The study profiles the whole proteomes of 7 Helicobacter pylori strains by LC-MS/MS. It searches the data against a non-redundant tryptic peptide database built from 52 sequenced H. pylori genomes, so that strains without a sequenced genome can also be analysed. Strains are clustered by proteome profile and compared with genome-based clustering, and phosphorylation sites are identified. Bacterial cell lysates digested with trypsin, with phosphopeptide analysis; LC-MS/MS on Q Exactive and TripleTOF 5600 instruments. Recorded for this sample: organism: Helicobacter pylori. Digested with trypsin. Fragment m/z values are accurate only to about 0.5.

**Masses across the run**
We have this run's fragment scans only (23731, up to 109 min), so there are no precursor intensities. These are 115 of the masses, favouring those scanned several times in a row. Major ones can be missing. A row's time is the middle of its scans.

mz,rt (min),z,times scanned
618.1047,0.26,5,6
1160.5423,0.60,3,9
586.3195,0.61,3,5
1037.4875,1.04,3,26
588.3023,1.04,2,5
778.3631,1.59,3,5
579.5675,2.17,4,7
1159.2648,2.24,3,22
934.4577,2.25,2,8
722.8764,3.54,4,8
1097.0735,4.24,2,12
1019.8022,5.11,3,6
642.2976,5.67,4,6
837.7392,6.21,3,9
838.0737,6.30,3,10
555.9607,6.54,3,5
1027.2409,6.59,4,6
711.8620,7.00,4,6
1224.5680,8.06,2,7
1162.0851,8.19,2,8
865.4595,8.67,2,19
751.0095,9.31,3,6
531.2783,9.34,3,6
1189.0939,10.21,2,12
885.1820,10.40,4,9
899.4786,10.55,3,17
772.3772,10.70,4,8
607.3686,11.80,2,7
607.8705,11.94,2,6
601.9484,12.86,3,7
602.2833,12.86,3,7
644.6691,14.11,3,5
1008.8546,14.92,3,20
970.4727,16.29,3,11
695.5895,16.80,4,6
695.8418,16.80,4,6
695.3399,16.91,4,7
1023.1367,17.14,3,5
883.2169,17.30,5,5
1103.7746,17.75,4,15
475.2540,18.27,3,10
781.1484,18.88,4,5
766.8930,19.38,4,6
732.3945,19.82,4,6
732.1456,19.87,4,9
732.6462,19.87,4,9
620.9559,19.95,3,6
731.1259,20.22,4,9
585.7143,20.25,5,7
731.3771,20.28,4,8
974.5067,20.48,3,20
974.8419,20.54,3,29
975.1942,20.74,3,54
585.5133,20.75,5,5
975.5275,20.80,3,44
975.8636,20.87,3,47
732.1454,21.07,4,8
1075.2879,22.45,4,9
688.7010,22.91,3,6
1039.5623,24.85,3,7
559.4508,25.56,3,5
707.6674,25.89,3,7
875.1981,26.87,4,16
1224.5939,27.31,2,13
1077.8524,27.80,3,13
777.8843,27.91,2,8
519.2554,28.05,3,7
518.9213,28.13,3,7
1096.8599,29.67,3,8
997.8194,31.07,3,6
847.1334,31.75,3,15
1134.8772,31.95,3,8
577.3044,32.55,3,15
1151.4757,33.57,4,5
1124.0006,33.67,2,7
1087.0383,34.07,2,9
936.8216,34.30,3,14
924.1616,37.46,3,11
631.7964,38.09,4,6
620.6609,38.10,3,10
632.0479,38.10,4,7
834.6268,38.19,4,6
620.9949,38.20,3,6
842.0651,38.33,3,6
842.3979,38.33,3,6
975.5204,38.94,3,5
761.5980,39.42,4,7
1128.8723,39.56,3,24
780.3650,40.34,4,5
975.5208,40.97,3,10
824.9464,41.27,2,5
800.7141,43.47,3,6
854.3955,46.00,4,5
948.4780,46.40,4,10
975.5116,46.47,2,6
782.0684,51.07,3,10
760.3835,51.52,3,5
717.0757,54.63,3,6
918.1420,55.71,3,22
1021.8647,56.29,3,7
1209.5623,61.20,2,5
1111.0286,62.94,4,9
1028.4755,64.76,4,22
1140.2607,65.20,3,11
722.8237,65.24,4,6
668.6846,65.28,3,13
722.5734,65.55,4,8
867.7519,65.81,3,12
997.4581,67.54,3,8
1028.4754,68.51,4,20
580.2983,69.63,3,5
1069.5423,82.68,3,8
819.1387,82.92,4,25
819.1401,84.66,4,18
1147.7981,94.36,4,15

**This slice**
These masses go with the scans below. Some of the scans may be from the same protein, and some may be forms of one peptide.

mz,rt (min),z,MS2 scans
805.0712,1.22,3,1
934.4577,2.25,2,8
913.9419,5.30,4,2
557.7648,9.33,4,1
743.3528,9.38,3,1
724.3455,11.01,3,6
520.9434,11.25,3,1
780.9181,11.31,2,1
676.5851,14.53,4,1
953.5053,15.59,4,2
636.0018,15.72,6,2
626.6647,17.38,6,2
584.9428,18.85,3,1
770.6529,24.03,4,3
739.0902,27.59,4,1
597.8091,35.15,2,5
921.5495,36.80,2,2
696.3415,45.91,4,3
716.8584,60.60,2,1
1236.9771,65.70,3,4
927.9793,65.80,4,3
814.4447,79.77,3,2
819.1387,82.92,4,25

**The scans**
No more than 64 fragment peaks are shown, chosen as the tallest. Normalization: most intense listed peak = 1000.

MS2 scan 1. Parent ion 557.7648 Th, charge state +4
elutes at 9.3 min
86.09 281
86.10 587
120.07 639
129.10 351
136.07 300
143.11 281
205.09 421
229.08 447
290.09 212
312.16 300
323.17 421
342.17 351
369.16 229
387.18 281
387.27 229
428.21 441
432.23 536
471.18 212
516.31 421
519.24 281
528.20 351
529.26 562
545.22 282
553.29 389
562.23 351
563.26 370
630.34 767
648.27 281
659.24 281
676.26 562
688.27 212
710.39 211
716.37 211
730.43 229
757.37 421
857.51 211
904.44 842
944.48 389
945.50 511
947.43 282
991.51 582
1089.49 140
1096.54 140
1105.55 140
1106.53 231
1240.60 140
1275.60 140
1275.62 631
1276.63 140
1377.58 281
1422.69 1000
Leading candidate: NNLYGMIFGLNSFDITSH[Carbamidomethyl]K
Match confidence: leaning
Source protein: Hemolysin (F7218_05725, A0A1Q2RUL0), if the peptide is right
Identified fragments:
- immonium L/I, 86.10
- immonium F, 120.07
- y1-H2O, 129.10
- immonium Y, 136.07
- b2, 229.08
- y2-H2O, 323.17
- b3, 342.17
- y9^3, 369.16
- y3, 428.21
- y4, 529.26
- b5-NH3, 545.22
- b5 or b10^2, 562.23
- b6-NH3, 676.26
- y6, 757.37
- y7, 904.44
- y8, 991.51
- y9, 1105.55
- b10-NH3, 1106.53
- y11, 1275.62
- y11 iso1, 1276.63
- y12, 1422.69

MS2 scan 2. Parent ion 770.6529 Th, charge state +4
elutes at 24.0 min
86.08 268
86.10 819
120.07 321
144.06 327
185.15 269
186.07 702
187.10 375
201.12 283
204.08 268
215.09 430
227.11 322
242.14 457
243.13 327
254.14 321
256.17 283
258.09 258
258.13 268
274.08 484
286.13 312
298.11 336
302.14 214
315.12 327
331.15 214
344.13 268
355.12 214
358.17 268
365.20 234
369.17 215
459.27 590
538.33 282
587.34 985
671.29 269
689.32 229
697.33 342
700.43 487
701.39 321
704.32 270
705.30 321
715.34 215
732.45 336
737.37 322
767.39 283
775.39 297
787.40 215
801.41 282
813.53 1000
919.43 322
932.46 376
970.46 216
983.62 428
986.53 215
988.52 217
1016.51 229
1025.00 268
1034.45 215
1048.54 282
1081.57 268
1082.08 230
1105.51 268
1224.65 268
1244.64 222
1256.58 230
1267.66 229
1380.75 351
Leading candidate: not identified

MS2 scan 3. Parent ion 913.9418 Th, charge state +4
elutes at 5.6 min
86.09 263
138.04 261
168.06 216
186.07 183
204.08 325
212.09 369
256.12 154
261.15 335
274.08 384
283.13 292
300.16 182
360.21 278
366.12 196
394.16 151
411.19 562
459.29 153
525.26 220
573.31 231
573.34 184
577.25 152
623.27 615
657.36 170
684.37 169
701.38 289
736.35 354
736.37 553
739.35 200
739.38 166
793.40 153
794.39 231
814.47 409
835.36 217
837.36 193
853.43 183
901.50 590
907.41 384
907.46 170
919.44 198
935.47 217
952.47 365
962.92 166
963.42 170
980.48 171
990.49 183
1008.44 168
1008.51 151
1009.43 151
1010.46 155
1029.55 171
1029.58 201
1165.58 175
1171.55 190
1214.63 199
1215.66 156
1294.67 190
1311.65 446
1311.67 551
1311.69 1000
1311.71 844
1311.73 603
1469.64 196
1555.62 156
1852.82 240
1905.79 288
Leading candidate: no reliable match

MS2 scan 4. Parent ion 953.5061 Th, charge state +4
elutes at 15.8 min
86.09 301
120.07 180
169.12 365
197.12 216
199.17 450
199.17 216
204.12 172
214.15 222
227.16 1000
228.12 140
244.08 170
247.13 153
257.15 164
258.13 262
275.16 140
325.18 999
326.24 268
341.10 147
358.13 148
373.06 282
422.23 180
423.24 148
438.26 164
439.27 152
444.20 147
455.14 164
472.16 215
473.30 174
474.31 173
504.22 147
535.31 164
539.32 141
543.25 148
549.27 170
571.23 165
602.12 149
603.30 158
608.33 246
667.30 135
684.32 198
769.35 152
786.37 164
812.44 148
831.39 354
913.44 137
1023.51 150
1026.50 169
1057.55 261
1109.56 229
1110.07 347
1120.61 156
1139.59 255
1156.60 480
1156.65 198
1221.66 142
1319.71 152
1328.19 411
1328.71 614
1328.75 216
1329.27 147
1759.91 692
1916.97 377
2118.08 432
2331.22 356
Leading candidate: LIVFLNENNVPVQLTSISAPEHKFE[Carbamidomethyl]GLTQIFQK
Match confidence: doubtful
Other possibilities: LIVFLNENNVPVQLTSISAPEH[Carbamidomethyl]KFEGLTQIFQK [doubtful]
Source protein: Bacterial non-heme ferritin (ftnA, P52093), if the peptide is right
Identified fragments for the leading candidate:
- immonium L/I, 86.09
- immonium F, 120.07
- a2, 199.17
- b2, 227.16
- y2-H2O, 257.15
- y2-NH3, 258.13
- y2, 275.16
- y3, 422.23
- y4, 535.31
- b7-NH3, 812.44
- y13^2, 831.39
- b9, 1057.55
- y19^2, 1110.07
- y9, 1120.61
- b10-NH3, 1139.59
- b10, 1156.60
- y23^2, 1328.71
- b31-H2O^2, 1759.91
- y16, 1916.97
- y20, 2331.22

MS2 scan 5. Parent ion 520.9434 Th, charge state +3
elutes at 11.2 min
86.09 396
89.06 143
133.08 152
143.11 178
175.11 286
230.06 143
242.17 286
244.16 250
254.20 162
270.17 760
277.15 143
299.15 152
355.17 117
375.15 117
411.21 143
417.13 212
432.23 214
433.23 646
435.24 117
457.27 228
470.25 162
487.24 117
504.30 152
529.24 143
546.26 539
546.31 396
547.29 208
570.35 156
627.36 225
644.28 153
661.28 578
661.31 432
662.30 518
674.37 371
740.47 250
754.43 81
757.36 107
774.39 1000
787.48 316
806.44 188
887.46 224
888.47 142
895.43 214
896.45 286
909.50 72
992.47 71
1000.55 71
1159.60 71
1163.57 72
Leading candidate: [Carbamidomethyl]-IVYLQILDNAWR
Match confidence: leaning
Source protein: Protein translocase subunit SecA (secA, O25475), if the peptide is right
Identified fragments:
- immonium L/I, 86.09
- a1, 143.11
- y1, 175.11
- a2, 242.17
- b2, 270.17
- y3, 432.23
- b3, 433.23
- y7-H2O^2, 435.24
- y4-NH3, 529.24
- y4, 546.26
- y5-NH3, 644.28
- y5, 661.28
- b5, 674.37
- y6-NH3, 757.36
- y6, 774.39
- b6, 787.48
- y7, 887.46
- y7 iso1, 888.47

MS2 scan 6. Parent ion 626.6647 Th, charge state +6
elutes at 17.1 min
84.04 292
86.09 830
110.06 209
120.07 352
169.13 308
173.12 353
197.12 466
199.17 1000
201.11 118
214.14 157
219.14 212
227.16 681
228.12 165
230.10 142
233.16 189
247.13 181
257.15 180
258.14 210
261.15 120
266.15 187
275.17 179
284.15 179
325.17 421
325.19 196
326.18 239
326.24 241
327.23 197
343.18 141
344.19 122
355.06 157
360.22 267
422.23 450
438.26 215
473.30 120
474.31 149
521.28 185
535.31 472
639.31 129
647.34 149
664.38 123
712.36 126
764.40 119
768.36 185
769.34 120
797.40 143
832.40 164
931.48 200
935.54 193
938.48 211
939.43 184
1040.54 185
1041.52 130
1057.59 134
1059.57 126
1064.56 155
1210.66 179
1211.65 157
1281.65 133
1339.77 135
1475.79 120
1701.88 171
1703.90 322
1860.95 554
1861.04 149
Leading candidate: LIVFLNENNVPVQLTSISAPEHKFEGLTQ[Deamidated]IFQK
Match confidence: leaning
Source protein: Bacterial non-heme ferritin (ftnA, P52093), if the peptide is right
Identified fragments:
- immonium L/I, 86.09
- immonium H, 110.06
- immonium F, 120.07
- a2, 199.17
- b2, 227.16
- y2-H2O, 257.15
- y2-NH3, 258.14
- y2, 275.17
- y3, 422.23
- b4, 473.30
- y4, 535.31
- y5-NH3, 647.34
- y5, 664.38
- b14^2, 797.40
- y8, 935.54
- y25^3, 938.48
- b9-NH3, 1040.54
- b9-NH3 iso1, 1041.52
- b9, 1057.59
- y9, 1064.56
- y10, 1211.65
- y11, 1339.77
- y16, 1860.95

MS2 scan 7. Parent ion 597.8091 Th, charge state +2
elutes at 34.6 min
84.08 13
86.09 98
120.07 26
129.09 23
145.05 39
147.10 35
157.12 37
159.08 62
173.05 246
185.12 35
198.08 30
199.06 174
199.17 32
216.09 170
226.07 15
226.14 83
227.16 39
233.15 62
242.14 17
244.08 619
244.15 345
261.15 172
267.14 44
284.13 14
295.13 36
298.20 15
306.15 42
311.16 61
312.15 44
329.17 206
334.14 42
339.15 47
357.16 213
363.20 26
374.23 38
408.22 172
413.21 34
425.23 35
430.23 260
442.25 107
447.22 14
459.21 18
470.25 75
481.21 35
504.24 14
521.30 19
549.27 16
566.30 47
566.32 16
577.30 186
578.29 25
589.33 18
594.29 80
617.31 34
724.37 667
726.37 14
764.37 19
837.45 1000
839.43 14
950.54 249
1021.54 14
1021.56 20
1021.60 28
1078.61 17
Leading candidate: YQ[Deamidated]DLGIFLPK
Match confidence: fairly confident
Source protein: ATP-dependent metallopeptidase FtsH/Yme1/Tma family protein (HGK51_01470, A0ABD7CB16)
Identified fragments:
- immonium L/I, 86.09
- immonium F, 120.07
- y1-H2O, 129.09
- y1, 147.10
- y2-H2O, 226.14
- y2, 244.08
- y3-H2O, 339.15
- y3, 357.16
- b3, 408.22
- y5, 617.31

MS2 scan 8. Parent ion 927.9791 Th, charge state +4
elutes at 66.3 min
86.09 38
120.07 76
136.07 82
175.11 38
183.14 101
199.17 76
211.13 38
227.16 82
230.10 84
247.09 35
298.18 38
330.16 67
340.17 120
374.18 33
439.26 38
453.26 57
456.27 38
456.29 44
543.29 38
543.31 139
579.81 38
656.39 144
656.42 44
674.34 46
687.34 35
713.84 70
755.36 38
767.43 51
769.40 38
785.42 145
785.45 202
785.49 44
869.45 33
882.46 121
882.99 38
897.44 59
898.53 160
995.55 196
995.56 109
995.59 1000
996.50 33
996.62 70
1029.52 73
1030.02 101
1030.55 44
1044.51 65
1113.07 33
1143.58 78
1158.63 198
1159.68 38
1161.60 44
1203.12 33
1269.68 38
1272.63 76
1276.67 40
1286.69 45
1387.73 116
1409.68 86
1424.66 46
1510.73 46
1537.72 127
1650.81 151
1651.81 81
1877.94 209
Leading candidate: LLAEAFDHFVEHQLINPTFVTQYPIEISPLAR
Match confidence: fairly confident
Source protein: Lysine--tRNA ligase (lysS, P56126)
Identified fragments:
- immonium F, 120.07
- immonium Y, 136.07
- y1, 175.11
- a2, 199.17
- b2, 227.16
- b3, 298.18
- y4-NH3, 439.26
- y4, 456.29
- y5, 543.31
- y10^2, 579.81
- y6, 656.39
- y7-H2O, 767.43
- b13^2, 769.40
- y7, 785.45
- a8, 869.45
- b15^2, 882.46
- b8, 897.44
- y8, 898.53
- y9, 995.59
- y9 iso1, 996.50
- b9, 1044.51
- b10, 1143.58
- y10, 1158.63
- y10 iso1, 1159.68
- b21-H2O^2, 1203.12
- y11-NH3, 1269.68
- b11, 1272.63
- y11, 1286.69
- y12, 1387.73
- b12, 1409.68
- b13, 1537.72
- b14, 1650.81
- b14 iso1, 1651.81
- b16, 1877.94

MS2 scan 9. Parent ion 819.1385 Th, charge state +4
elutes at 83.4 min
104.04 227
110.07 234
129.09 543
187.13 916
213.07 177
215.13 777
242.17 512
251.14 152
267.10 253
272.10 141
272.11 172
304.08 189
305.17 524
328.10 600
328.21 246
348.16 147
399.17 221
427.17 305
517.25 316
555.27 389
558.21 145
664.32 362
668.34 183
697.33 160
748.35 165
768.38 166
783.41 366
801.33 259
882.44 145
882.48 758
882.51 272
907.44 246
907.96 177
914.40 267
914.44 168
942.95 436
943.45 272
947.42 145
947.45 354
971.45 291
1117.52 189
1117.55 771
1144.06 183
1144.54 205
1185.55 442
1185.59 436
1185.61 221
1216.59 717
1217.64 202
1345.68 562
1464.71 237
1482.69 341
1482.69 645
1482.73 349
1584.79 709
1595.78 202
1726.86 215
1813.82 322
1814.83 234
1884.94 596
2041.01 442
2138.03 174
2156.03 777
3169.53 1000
Leading candidate: no reliable match

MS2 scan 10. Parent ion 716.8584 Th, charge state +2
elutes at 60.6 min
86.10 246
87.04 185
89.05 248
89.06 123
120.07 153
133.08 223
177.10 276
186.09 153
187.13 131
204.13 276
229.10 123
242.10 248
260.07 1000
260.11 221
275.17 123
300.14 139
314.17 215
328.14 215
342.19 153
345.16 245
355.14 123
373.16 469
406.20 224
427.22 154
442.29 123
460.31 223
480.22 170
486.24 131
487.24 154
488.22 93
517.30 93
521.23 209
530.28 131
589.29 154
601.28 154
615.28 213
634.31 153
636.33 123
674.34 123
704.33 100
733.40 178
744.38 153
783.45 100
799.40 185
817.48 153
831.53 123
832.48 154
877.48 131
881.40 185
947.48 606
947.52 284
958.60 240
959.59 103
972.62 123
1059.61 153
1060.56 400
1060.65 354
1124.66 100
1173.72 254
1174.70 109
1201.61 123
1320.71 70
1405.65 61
Leading candidate: no reliable match

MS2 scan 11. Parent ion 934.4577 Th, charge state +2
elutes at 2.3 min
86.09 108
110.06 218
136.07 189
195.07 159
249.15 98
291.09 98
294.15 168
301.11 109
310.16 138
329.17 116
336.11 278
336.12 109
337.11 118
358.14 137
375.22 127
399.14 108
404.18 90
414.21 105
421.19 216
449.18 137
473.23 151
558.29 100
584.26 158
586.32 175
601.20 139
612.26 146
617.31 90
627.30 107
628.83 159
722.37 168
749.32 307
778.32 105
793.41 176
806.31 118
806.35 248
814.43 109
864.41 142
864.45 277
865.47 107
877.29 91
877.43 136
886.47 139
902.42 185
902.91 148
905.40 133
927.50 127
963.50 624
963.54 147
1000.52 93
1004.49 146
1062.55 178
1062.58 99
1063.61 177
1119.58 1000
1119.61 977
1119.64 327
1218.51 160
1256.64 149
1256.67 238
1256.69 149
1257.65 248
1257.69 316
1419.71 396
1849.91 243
Leading candidate: no peptide assigned

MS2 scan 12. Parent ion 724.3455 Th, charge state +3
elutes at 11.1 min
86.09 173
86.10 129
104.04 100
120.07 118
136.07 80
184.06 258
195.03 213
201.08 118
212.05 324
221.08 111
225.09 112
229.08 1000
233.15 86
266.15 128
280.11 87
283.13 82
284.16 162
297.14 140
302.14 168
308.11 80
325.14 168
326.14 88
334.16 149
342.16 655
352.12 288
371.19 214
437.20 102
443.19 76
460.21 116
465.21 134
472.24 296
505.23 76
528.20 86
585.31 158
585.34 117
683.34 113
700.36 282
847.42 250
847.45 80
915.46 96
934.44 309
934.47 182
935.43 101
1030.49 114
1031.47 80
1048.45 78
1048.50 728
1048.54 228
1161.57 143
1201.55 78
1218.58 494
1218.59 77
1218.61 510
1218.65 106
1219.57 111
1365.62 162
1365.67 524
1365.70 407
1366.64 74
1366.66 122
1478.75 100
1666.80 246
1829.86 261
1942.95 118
Leading candidate: NNLYGMIFGLNSFDITSHK
Match confidence: confident
Source protein: Hemolysin (F7218_05725, A0A1Q2RUL0)
Identified fragments:
- immonium L/I, 86.09
- immonium M, 104.04
- immonium F, 120.07
- immonium Y, 136.07
- a2, 201.08
- b2-NH3, 212.05
- b2, 229.08
- y2-H2O, 266.15
- y2, 284.16
- b3-NH3, 325.14
- b3, 342.16
- y3, 371.19
- y4, 472.24
- b4, 505.23
- y5, 585.31
- y12^2 or y6-NH3, 683.34
- y6, 700.36
- y7, 847.42
- y16^2, 915.46
- y8, 934.44
- y9-H2O, 1030.49
- y9-H2O iso1, 1031.47
- y9, 1048.50
- y10, 1161.57
- y11-NH3, 1201.55
- y11, 1218.61
- y12, 1365.67
- y13, 1478.75
- y15, 1666.80
- y16, 1829.86
- y17, 1942.95

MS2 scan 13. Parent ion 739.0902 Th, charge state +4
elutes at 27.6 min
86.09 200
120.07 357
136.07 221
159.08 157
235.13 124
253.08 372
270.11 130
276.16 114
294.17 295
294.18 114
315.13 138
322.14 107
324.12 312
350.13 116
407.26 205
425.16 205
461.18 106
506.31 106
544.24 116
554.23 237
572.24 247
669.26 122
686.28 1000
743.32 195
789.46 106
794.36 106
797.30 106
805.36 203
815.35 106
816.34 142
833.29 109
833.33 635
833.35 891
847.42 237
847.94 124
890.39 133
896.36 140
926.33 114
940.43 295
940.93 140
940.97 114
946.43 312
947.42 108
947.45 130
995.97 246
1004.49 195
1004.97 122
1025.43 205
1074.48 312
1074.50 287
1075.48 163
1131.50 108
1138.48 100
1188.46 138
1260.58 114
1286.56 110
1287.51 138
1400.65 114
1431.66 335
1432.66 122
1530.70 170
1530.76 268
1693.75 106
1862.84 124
Leading candidate: DHATFNFLQWYVSEQH[Carbamidomethyl]EEEVLFK
Match confidence: doubtful
Other possibilities: DHATFNFLQWYVSEQHEEE[Carbamidomethyl]VLFK [doubtful]; DHATFNFLQWYVSEQHEE[Carbamidomethyl]EVLFK [doubtful]; DHATFNFLQWYVSEQHE[Carbamidomethyl]EEVLFK [doubtful]
Source protein: Bacterial non-heme ferritin (ftnA, P52093)
Identified fragments for the leading candidate:
- immonium L/I, 86.09
- immonium F, 120.07
- immonium Y, 136.07
- immonium W, 159.08
- b2-H2O, 235.13
- b2, 253.08
- y2-H2O, 276.16
- y2, 294.17
- b3, 324.12
- y3, 407.26
- b4, 425.16
- y4, 506.31
- a5 or y8^2, 544.24
- b5-H2O, 554.23
- b5, 572.24
- b6-NH3, 669.26
- b6, 686.28
- b13^2 or a7, 805.36
- b7-H2O, 815.35
- b7-NH3, 816.34
- b7, 833.35
- y13^2, 847.42
- y14^2, 940.43
- b8, 946.43
- b8 iso1, 947.42
- y15-NH3^2 or y15-H2O^2, 995.97
- y15^2, 1004.49
- b9, 1074.48
- b10, 1260.58
- y11, 1431.66
- y11 iso1, 1432.66
- y12, 1530.76
- y13, 1693.75
- y14-NH3, 1862.84

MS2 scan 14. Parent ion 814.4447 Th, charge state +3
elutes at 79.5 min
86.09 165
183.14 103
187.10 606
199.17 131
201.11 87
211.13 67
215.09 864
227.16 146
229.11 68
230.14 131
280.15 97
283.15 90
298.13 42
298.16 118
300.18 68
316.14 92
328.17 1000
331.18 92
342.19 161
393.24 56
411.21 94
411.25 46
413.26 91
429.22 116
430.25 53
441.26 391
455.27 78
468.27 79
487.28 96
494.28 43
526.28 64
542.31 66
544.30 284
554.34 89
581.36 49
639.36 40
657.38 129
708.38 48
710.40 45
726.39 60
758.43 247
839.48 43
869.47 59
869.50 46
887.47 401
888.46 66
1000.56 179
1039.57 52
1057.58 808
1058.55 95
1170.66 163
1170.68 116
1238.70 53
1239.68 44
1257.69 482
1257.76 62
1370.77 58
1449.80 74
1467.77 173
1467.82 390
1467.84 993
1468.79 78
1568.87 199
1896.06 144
Leading candidate: DVLLLD[Carbamidomethyl]VTPLSLGIETLGGVMTK
Match confidence: tentative
Source protein: Chaperone protein DnaK (dnaK, P55994), if the peptide is right
Identified fragments:
- immonium L/I, 86.09
- a2, 187.10
- b2, 215.09
- y2-H2O, 230.14
- a3, 300.18
- b3, 328.17
- a4 or b7^2, 413.26
- b4, 441.26
- y9^2, 468.27
- a5, 526.28
- y11-H2O^2, 544.30
- b5, 554.34
- b6-H2O, 708.38
- y14^2, 710.40
- b6, 726.39
- y15^2, 758.43
- b16^2, 869.47
- y20^2, 1057.58

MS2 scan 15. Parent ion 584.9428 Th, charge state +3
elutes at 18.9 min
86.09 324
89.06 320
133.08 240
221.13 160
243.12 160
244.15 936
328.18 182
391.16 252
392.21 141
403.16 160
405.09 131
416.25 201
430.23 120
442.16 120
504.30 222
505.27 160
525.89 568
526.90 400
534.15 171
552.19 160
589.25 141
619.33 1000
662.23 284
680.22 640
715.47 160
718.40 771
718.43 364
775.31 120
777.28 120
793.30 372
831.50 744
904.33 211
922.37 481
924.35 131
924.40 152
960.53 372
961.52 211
Leading candidate: QFDC[Carbamidomethyl]ELELVDLFPK
Match confidence: confident
Source protein: Ribosomal RNA large subunit methyltransferase H (rlmH, O25603)
Identified fragments:
- immonium L/I, 86.09
- y2, 244.15
- b3 or y3, 391.16
- y7^2, 416.25
- y4, 504.30
- b4-NH3, 534.15
- y5, 619.33
- b5-H2O, 662.23
- b5, 680.22
- y6, 718.40
- b6-H2O, 775.31
- b6, 793.30
- y7, 831.50
- b7-H2O, 904.33
- b7, 922.37
- y8, 960.53
- y8 iso1, 961.52

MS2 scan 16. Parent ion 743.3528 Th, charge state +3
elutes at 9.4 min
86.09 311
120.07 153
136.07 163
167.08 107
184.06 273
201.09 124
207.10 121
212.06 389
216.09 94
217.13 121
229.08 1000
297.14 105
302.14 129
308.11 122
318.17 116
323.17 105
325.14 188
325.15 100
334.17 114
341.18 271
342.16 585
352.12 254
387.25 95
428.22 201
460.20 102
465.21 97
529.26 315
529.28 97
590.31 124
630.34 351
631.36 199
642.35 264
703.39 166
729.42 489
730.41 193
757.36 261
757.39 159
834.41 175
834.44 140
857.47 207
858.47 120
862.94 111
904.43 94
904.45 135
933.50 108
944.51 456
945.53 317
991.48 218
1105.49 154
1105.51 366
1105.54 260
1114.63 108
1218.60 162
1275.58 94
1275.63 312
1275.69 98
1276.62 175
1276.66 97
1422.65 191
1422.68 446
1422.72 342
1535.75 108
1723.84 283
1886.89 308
Against scan 12, the neutral mass is about 57.02 Da heavier. Shared peaks include scan 12's b2 and b3. Shifted by that mass: that scan's y2 to 341.18, y3 to 428.22, y4 to 529.26, y5 to 642.35, y6 to 757.36.
Leading candidate: NNLYGMIFGLNSFDITSH[Carbamidomethyl]K
Match confidence: leaning
Source protein: Hemolysin (F7218_05725, A0A1Q2RUL0), if the peptide is right
Identified fragments:
- immonium L/I, 86.09
- immonium F, 120.07
- immonium Y, 136.07
- a2, 201.09
- b2-NH3, 212.06
- b2, 229.08
- y2-H2O, 323.17
- b3-NH3, 325.14
- y2, 341.18
- b3, 342.16
- y3, 428.22
- y4, 529.26
- y5, 642.35
- y6, 757.36
- y14^2, 834.41
- y7, 904.45
- y8, 991.48
- y9, 1105.51
- y10, 1218.60
- y11, 1275.63
- y12, 1422.68
- y13, 1535.75
- y15, 1723.84
- y16, 1886.89

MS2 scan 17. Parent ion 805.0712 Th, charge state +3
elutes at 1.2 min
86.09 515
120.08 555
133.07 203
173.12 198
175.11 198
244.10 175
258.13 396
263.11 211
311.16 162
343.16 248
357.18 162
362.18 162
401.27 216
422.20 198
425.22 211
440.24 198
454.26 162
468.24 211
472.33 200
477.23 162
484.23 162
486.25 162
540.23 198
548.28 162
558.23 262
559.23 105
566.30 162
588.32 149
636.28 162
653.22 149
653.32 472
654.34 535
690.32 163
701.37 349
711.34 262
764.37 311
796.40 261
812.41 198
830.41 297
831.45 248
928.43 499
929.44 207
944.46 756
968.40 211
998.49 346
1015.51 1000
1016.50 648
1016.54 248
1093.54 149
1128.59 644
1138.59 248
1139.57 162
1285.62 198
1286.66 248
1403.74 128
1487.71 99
Leading candidate: SLGVEPVNLNDFIANENDAILR
Match confidence: fairly confident
Other possibilities: SLGVEPVDLNNFIANENDAILR [doubtful]
Source protein: Putative type II restriction enzyme (JHP0046, F8WSK3)
Identified fragments for the leading candidate:
- immonium L/I, 86.09
- immonium F, 120.08
- a2, 173.12
- y1, 175.11
- b3, 258.13
- b4, 357.18
- y3, 401.27
- y4-H2O, 454.26
- b5-H2O, 468.24
- y4, 472.33
- b5, 486.25
- a7, 654.34
- y6, 701.37
- b8, 796.40
- y7-H2O, 812.41
- y7, 830.41
- y8, 944.46
- y9, 1015.51
- y9 iso1, 1016.50
- y10, 1128.59
- b11, 1138.59
- b11 iso1, 1139.57
- b12, 1285.62
- y13-NH3, 1487.71

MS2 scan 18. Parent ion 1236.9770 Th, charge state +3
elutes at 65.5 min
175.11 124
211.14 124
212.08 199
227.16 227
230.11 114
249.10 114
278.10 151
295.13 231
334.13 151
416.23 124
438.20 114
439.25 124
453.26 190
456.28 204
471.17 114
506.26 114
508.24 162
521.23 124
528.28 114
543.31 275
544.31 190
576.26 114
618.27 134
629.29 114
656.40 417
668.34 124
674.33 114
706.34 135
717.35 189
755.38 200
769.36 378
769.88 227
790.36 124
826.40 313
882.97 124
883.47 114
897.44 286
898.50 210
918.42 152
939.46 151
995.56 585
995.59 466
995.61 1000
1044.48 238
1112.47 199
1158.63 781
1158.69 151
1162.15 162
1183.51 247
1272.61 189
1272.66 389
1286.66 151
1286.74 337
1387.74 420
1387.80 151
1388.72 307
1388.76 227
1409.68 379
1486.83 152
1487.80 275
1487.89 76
Leading candidate: LLAEAFDHFVEHKLINPTFVTQYPIEISPLAR
Match confidence: leaning
Other possibilities: LLAEAFDHFVEHQLINPTFVTQYPIEISPLAR [doubtful]
Source protein: a variant or close relative of Lysine--tRNA ligase (lysS, P56126), if the peptide is right
Identified fragments for the leading candidate:
- y1, 175.11
- b2, 227.16
- y4-H2O, 438.20
- y4-NH3, 439.25
- y4, 456.28
- y5, 543.31
- y6, 656.40
- b13^2, 769.36
- b14^2, 826.40
- b15^2, 882.97
- b8, 897.44
- y8, 898.50
- b16^2, 939.46
- y9, 995.61
- b9, 1044.48
- b19^2, 1112.47
- y10, 1158.63
- b11, 1272.66
- y11, 1286.74
- y12, 1387.74
- b12, 1409.68
- y13, 1486.83

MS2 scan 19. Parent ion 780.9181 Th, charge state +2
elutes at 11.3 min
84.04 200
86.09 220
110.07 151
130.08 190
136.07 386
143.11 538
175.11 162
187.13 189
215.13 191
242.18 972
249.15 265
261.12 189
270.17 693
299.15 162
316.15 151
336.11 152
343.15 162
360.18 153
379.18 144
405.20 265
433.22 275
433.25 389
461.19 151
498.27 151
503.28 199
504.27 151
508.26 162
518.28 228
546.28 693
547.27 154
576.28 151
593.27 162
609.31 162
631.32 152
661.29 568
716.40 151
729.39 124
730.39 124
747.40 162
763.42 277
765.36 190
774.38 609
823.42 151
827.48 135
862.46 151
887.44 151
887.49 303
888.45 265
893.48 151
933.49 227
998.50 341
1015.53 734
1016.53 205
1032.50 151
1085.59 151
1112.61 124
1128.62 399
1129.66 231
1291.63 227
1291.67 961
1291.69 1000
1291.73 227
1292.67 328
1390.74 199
Leading candidate: [Carbamidomethyl]-IVYLQILDNAWR
Match confidence: fairly confident
Source protein: Protein translocase subunit SecA (secA, O25475)
Identified fragments:
- immonium L/I, 86.09
- immonium Y, 136.07
- a1, 143.11
- y1, 175.11
- a2, 242.18
- b2, 270.17
- y2-H2O, 343.15
- a3, 405.20
- b3, 433.25
- y8^2, 508.26
- a4, 518.28
- y4 or b4, 546.28
- y5, 661.29
- y6, 774.38
- y7, 887.49
- y8-NH3 or b8-NH3, 998.50
- y8, 1015.53
- y8 iso1, 1016.53
- b9-NH3, 1112.61
- y9, 1128.62
- b9, 1129.66
- y10, 1291.69
- y11, 1390.74

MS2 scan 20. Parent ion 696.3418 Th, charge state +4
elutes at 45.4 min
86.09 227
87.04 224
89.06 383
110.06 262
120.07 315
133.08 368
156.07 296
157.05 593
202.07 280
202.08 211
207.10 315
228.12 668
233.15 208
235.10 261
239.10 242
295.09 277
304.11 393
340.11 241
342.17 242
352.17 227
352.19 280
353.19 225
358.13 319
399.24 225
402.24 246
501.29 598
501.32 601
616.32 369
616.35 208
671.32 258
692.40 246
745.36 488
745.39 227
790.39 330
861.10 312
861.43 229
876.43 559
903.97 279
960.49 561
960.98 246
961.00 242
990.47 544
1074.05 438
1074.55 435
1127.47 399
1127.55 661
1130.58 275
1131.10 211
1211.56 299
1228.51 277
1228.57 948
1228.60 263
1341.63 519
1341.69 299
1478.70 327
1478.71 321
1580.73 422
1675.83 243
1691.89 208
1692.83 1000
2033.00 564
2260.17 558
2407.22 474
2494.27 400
Leading candidate: [Carbamidomethyl]-GSSSFLNLNILTHLTHNMEDVLNR
Match confidence: tentative
Source protein: Sensor histidine kinase CheAY (cheAY, O25153), if the peptide is right
Identified fragments:
- immonium L/I, 86.09
- immonium H, 110.06
- immonium F, 120.07
- y1-H2O, 157.05
- b2, 202.07
- b4-H2O, 358.13
- y3, 402.24
- y4, 501.32
- y5, 616.32
- y11^2, 671.32
- y6, 745.36
- y13^2, 790.39
- y22^3, 861.10
- y7, 876.43
- y15^2, 903.97
- y16^2, 960.49
- y8, 990.47
- y18^2, 1074.05
- y9, 1127.55
- y19^2, 1130.58
- y10-NH3, 1211.56
- y10, 1228.57
- y11, 1341.63
- y12, 1478.70
- y14-NH3, 1675.83
- y14, 1692.83
- y17, 2033.00
- y19, 2260.17
- y20, 2407.22
- y21 or b22, 2494.27

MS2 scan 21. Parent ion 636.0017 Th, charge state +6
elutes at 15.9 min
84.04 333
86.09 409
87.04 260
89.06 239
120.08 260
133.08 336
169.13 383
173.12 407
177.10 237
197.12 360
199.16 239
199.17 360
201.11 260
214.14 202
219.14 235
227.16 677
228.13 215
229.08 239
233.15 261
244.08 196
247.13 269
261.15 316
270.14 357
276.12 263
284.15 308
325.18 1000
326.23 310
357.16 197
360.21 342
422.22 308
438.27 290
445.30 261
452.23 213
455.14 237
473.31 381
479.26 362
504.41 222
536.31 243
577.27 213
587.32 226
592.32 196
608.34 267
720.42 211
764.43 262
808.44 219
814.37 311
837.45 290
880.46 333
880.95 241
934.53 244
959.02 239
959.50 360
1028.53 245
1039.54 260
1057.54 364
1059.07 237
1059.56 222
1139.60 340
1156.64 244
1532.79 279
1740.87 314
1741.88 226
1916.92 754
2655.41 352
Leading candidate: no reliable match

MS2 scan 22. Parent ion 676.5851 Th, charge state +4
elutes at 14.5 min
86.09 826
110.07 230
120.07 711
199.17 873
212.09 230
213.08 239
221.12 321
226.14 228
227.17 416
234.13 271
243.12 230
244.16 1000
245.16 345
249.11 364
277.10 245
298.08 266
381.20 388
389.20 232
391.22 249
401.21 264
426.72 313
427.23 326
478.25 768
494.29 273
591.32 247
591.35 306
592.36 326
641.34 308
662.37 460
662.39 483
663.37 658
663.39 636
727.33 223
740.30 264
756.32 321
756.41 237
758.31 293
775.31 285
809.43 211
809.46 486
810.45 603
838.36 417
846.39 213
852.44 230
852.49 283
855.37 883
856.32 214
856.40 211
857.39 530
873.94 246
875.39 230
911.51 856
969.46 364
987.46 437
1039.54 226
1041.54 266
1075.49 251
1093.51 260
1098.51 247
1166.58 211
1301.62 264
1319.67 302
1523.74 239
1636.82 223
Leading candidate: not identified

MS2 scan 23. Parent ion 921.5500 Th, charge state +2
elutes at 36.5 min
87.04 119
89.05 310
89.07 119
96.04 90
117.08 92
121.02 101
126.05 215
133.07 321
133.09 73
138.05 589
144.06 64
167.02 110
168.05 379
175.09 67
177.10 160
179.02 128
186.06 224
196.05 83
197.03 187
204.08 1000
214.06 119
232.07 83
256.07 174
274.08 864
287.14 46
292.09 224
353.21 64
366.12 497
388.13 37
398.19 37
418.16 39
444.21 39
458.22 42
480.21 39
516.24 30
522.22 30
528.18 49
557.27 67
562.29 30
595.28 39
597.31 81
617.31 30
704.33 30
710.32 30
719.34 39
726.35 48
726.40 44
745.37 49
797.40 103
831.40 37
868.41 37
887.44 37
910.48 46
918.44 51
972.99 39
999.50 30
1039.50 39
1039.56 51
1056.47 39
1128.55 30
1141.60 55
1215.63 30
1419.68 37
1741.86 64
Leading candidate: not identified

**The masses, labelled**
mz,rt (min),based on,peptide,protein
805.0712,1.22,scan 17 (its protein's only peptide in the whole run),SLGVEPVNLNDFIANENDAILR,Putative type II restriction enzyme (F8WSK3) (rests on one peptide)
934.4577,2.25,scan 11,unknown,-
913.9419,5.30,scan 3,unknown,-
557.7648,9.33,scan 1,NNLYGMIFGLNSFDITSH[Carbamidomethyl]K (uncertain),"Hemolysin (A0A1Q2RUL0), if the peptide is right"
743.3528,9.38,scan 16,NNLYGMIFGLNSFDITSH[Carbamidomethyl]K (uncertain),"Hemolysin (A0A1Q2RUL0), if the peptide is right"
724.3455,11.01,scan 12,NNLYGMIFGLNSFDITSHK,Hemolysin (A0A1Q2RUL0)
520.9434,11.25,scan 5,[Carbamidomethyl]-IVYLQILDNAWR (uncertain),"secA, if the peptide is right"
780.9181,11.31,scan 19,[Carbamidomethyl]-IVYLQILDNAWR,secA
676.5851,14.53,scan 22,unknown,-
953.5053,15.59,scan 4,LIVFLNENNVPVQLTSISAPEHKFE[Carbamidomethyl]GLTQIFQK (only a guess),"ftnA, if the peptide is right"
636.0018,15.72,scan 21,unknown,-
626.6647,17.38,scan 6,LIVFLNENNVPVQLTSISAPEHKFEGLTQ[Deamidated]IFQK (uncertain),"ftnA, if the peptide is right"
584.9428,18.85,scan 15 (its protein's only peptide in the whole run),QFDC[Carbamidomethyl]ELELVDLFPK,rlmH (rests on one peptide)
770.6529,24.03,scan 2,unknown,-
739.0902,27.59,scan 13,DHATFNFLQWYVSEQH[Carbamidomethyl]EEEVLFK (site uncertain),ftnA
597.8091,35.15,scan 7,YQ[Deamidated]DLGIFLPK,ATP-dependent metallopeptidase FtsH/Yme1/Tma family protein (A0ABD7CB16)
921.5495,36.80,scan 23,unknown,-
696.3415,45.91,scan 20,[Carbamidomethyl]-GSSSFLNLNILTHLTHNMEDVLNR (uncertain),"cheAY, if the peptide is right"
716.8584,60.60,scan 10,unknown,-
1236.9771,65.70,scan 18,LLAEAFDHFVEHKLINPTFVTQYPIEISPLAR (uncertain),"a variant or close relative of lysS, if the peptide is right"
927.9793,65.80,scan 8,LLAEAFDHFVEHQLINPTFVTQYPIEISPLAR,lysS
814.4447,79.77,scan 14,DVLLLD[Carbamidomethyl]VTPLSLGIETLGGVMTK (only a guess),"dnaK, if the peptide is right"
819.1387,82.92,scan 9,unknown,-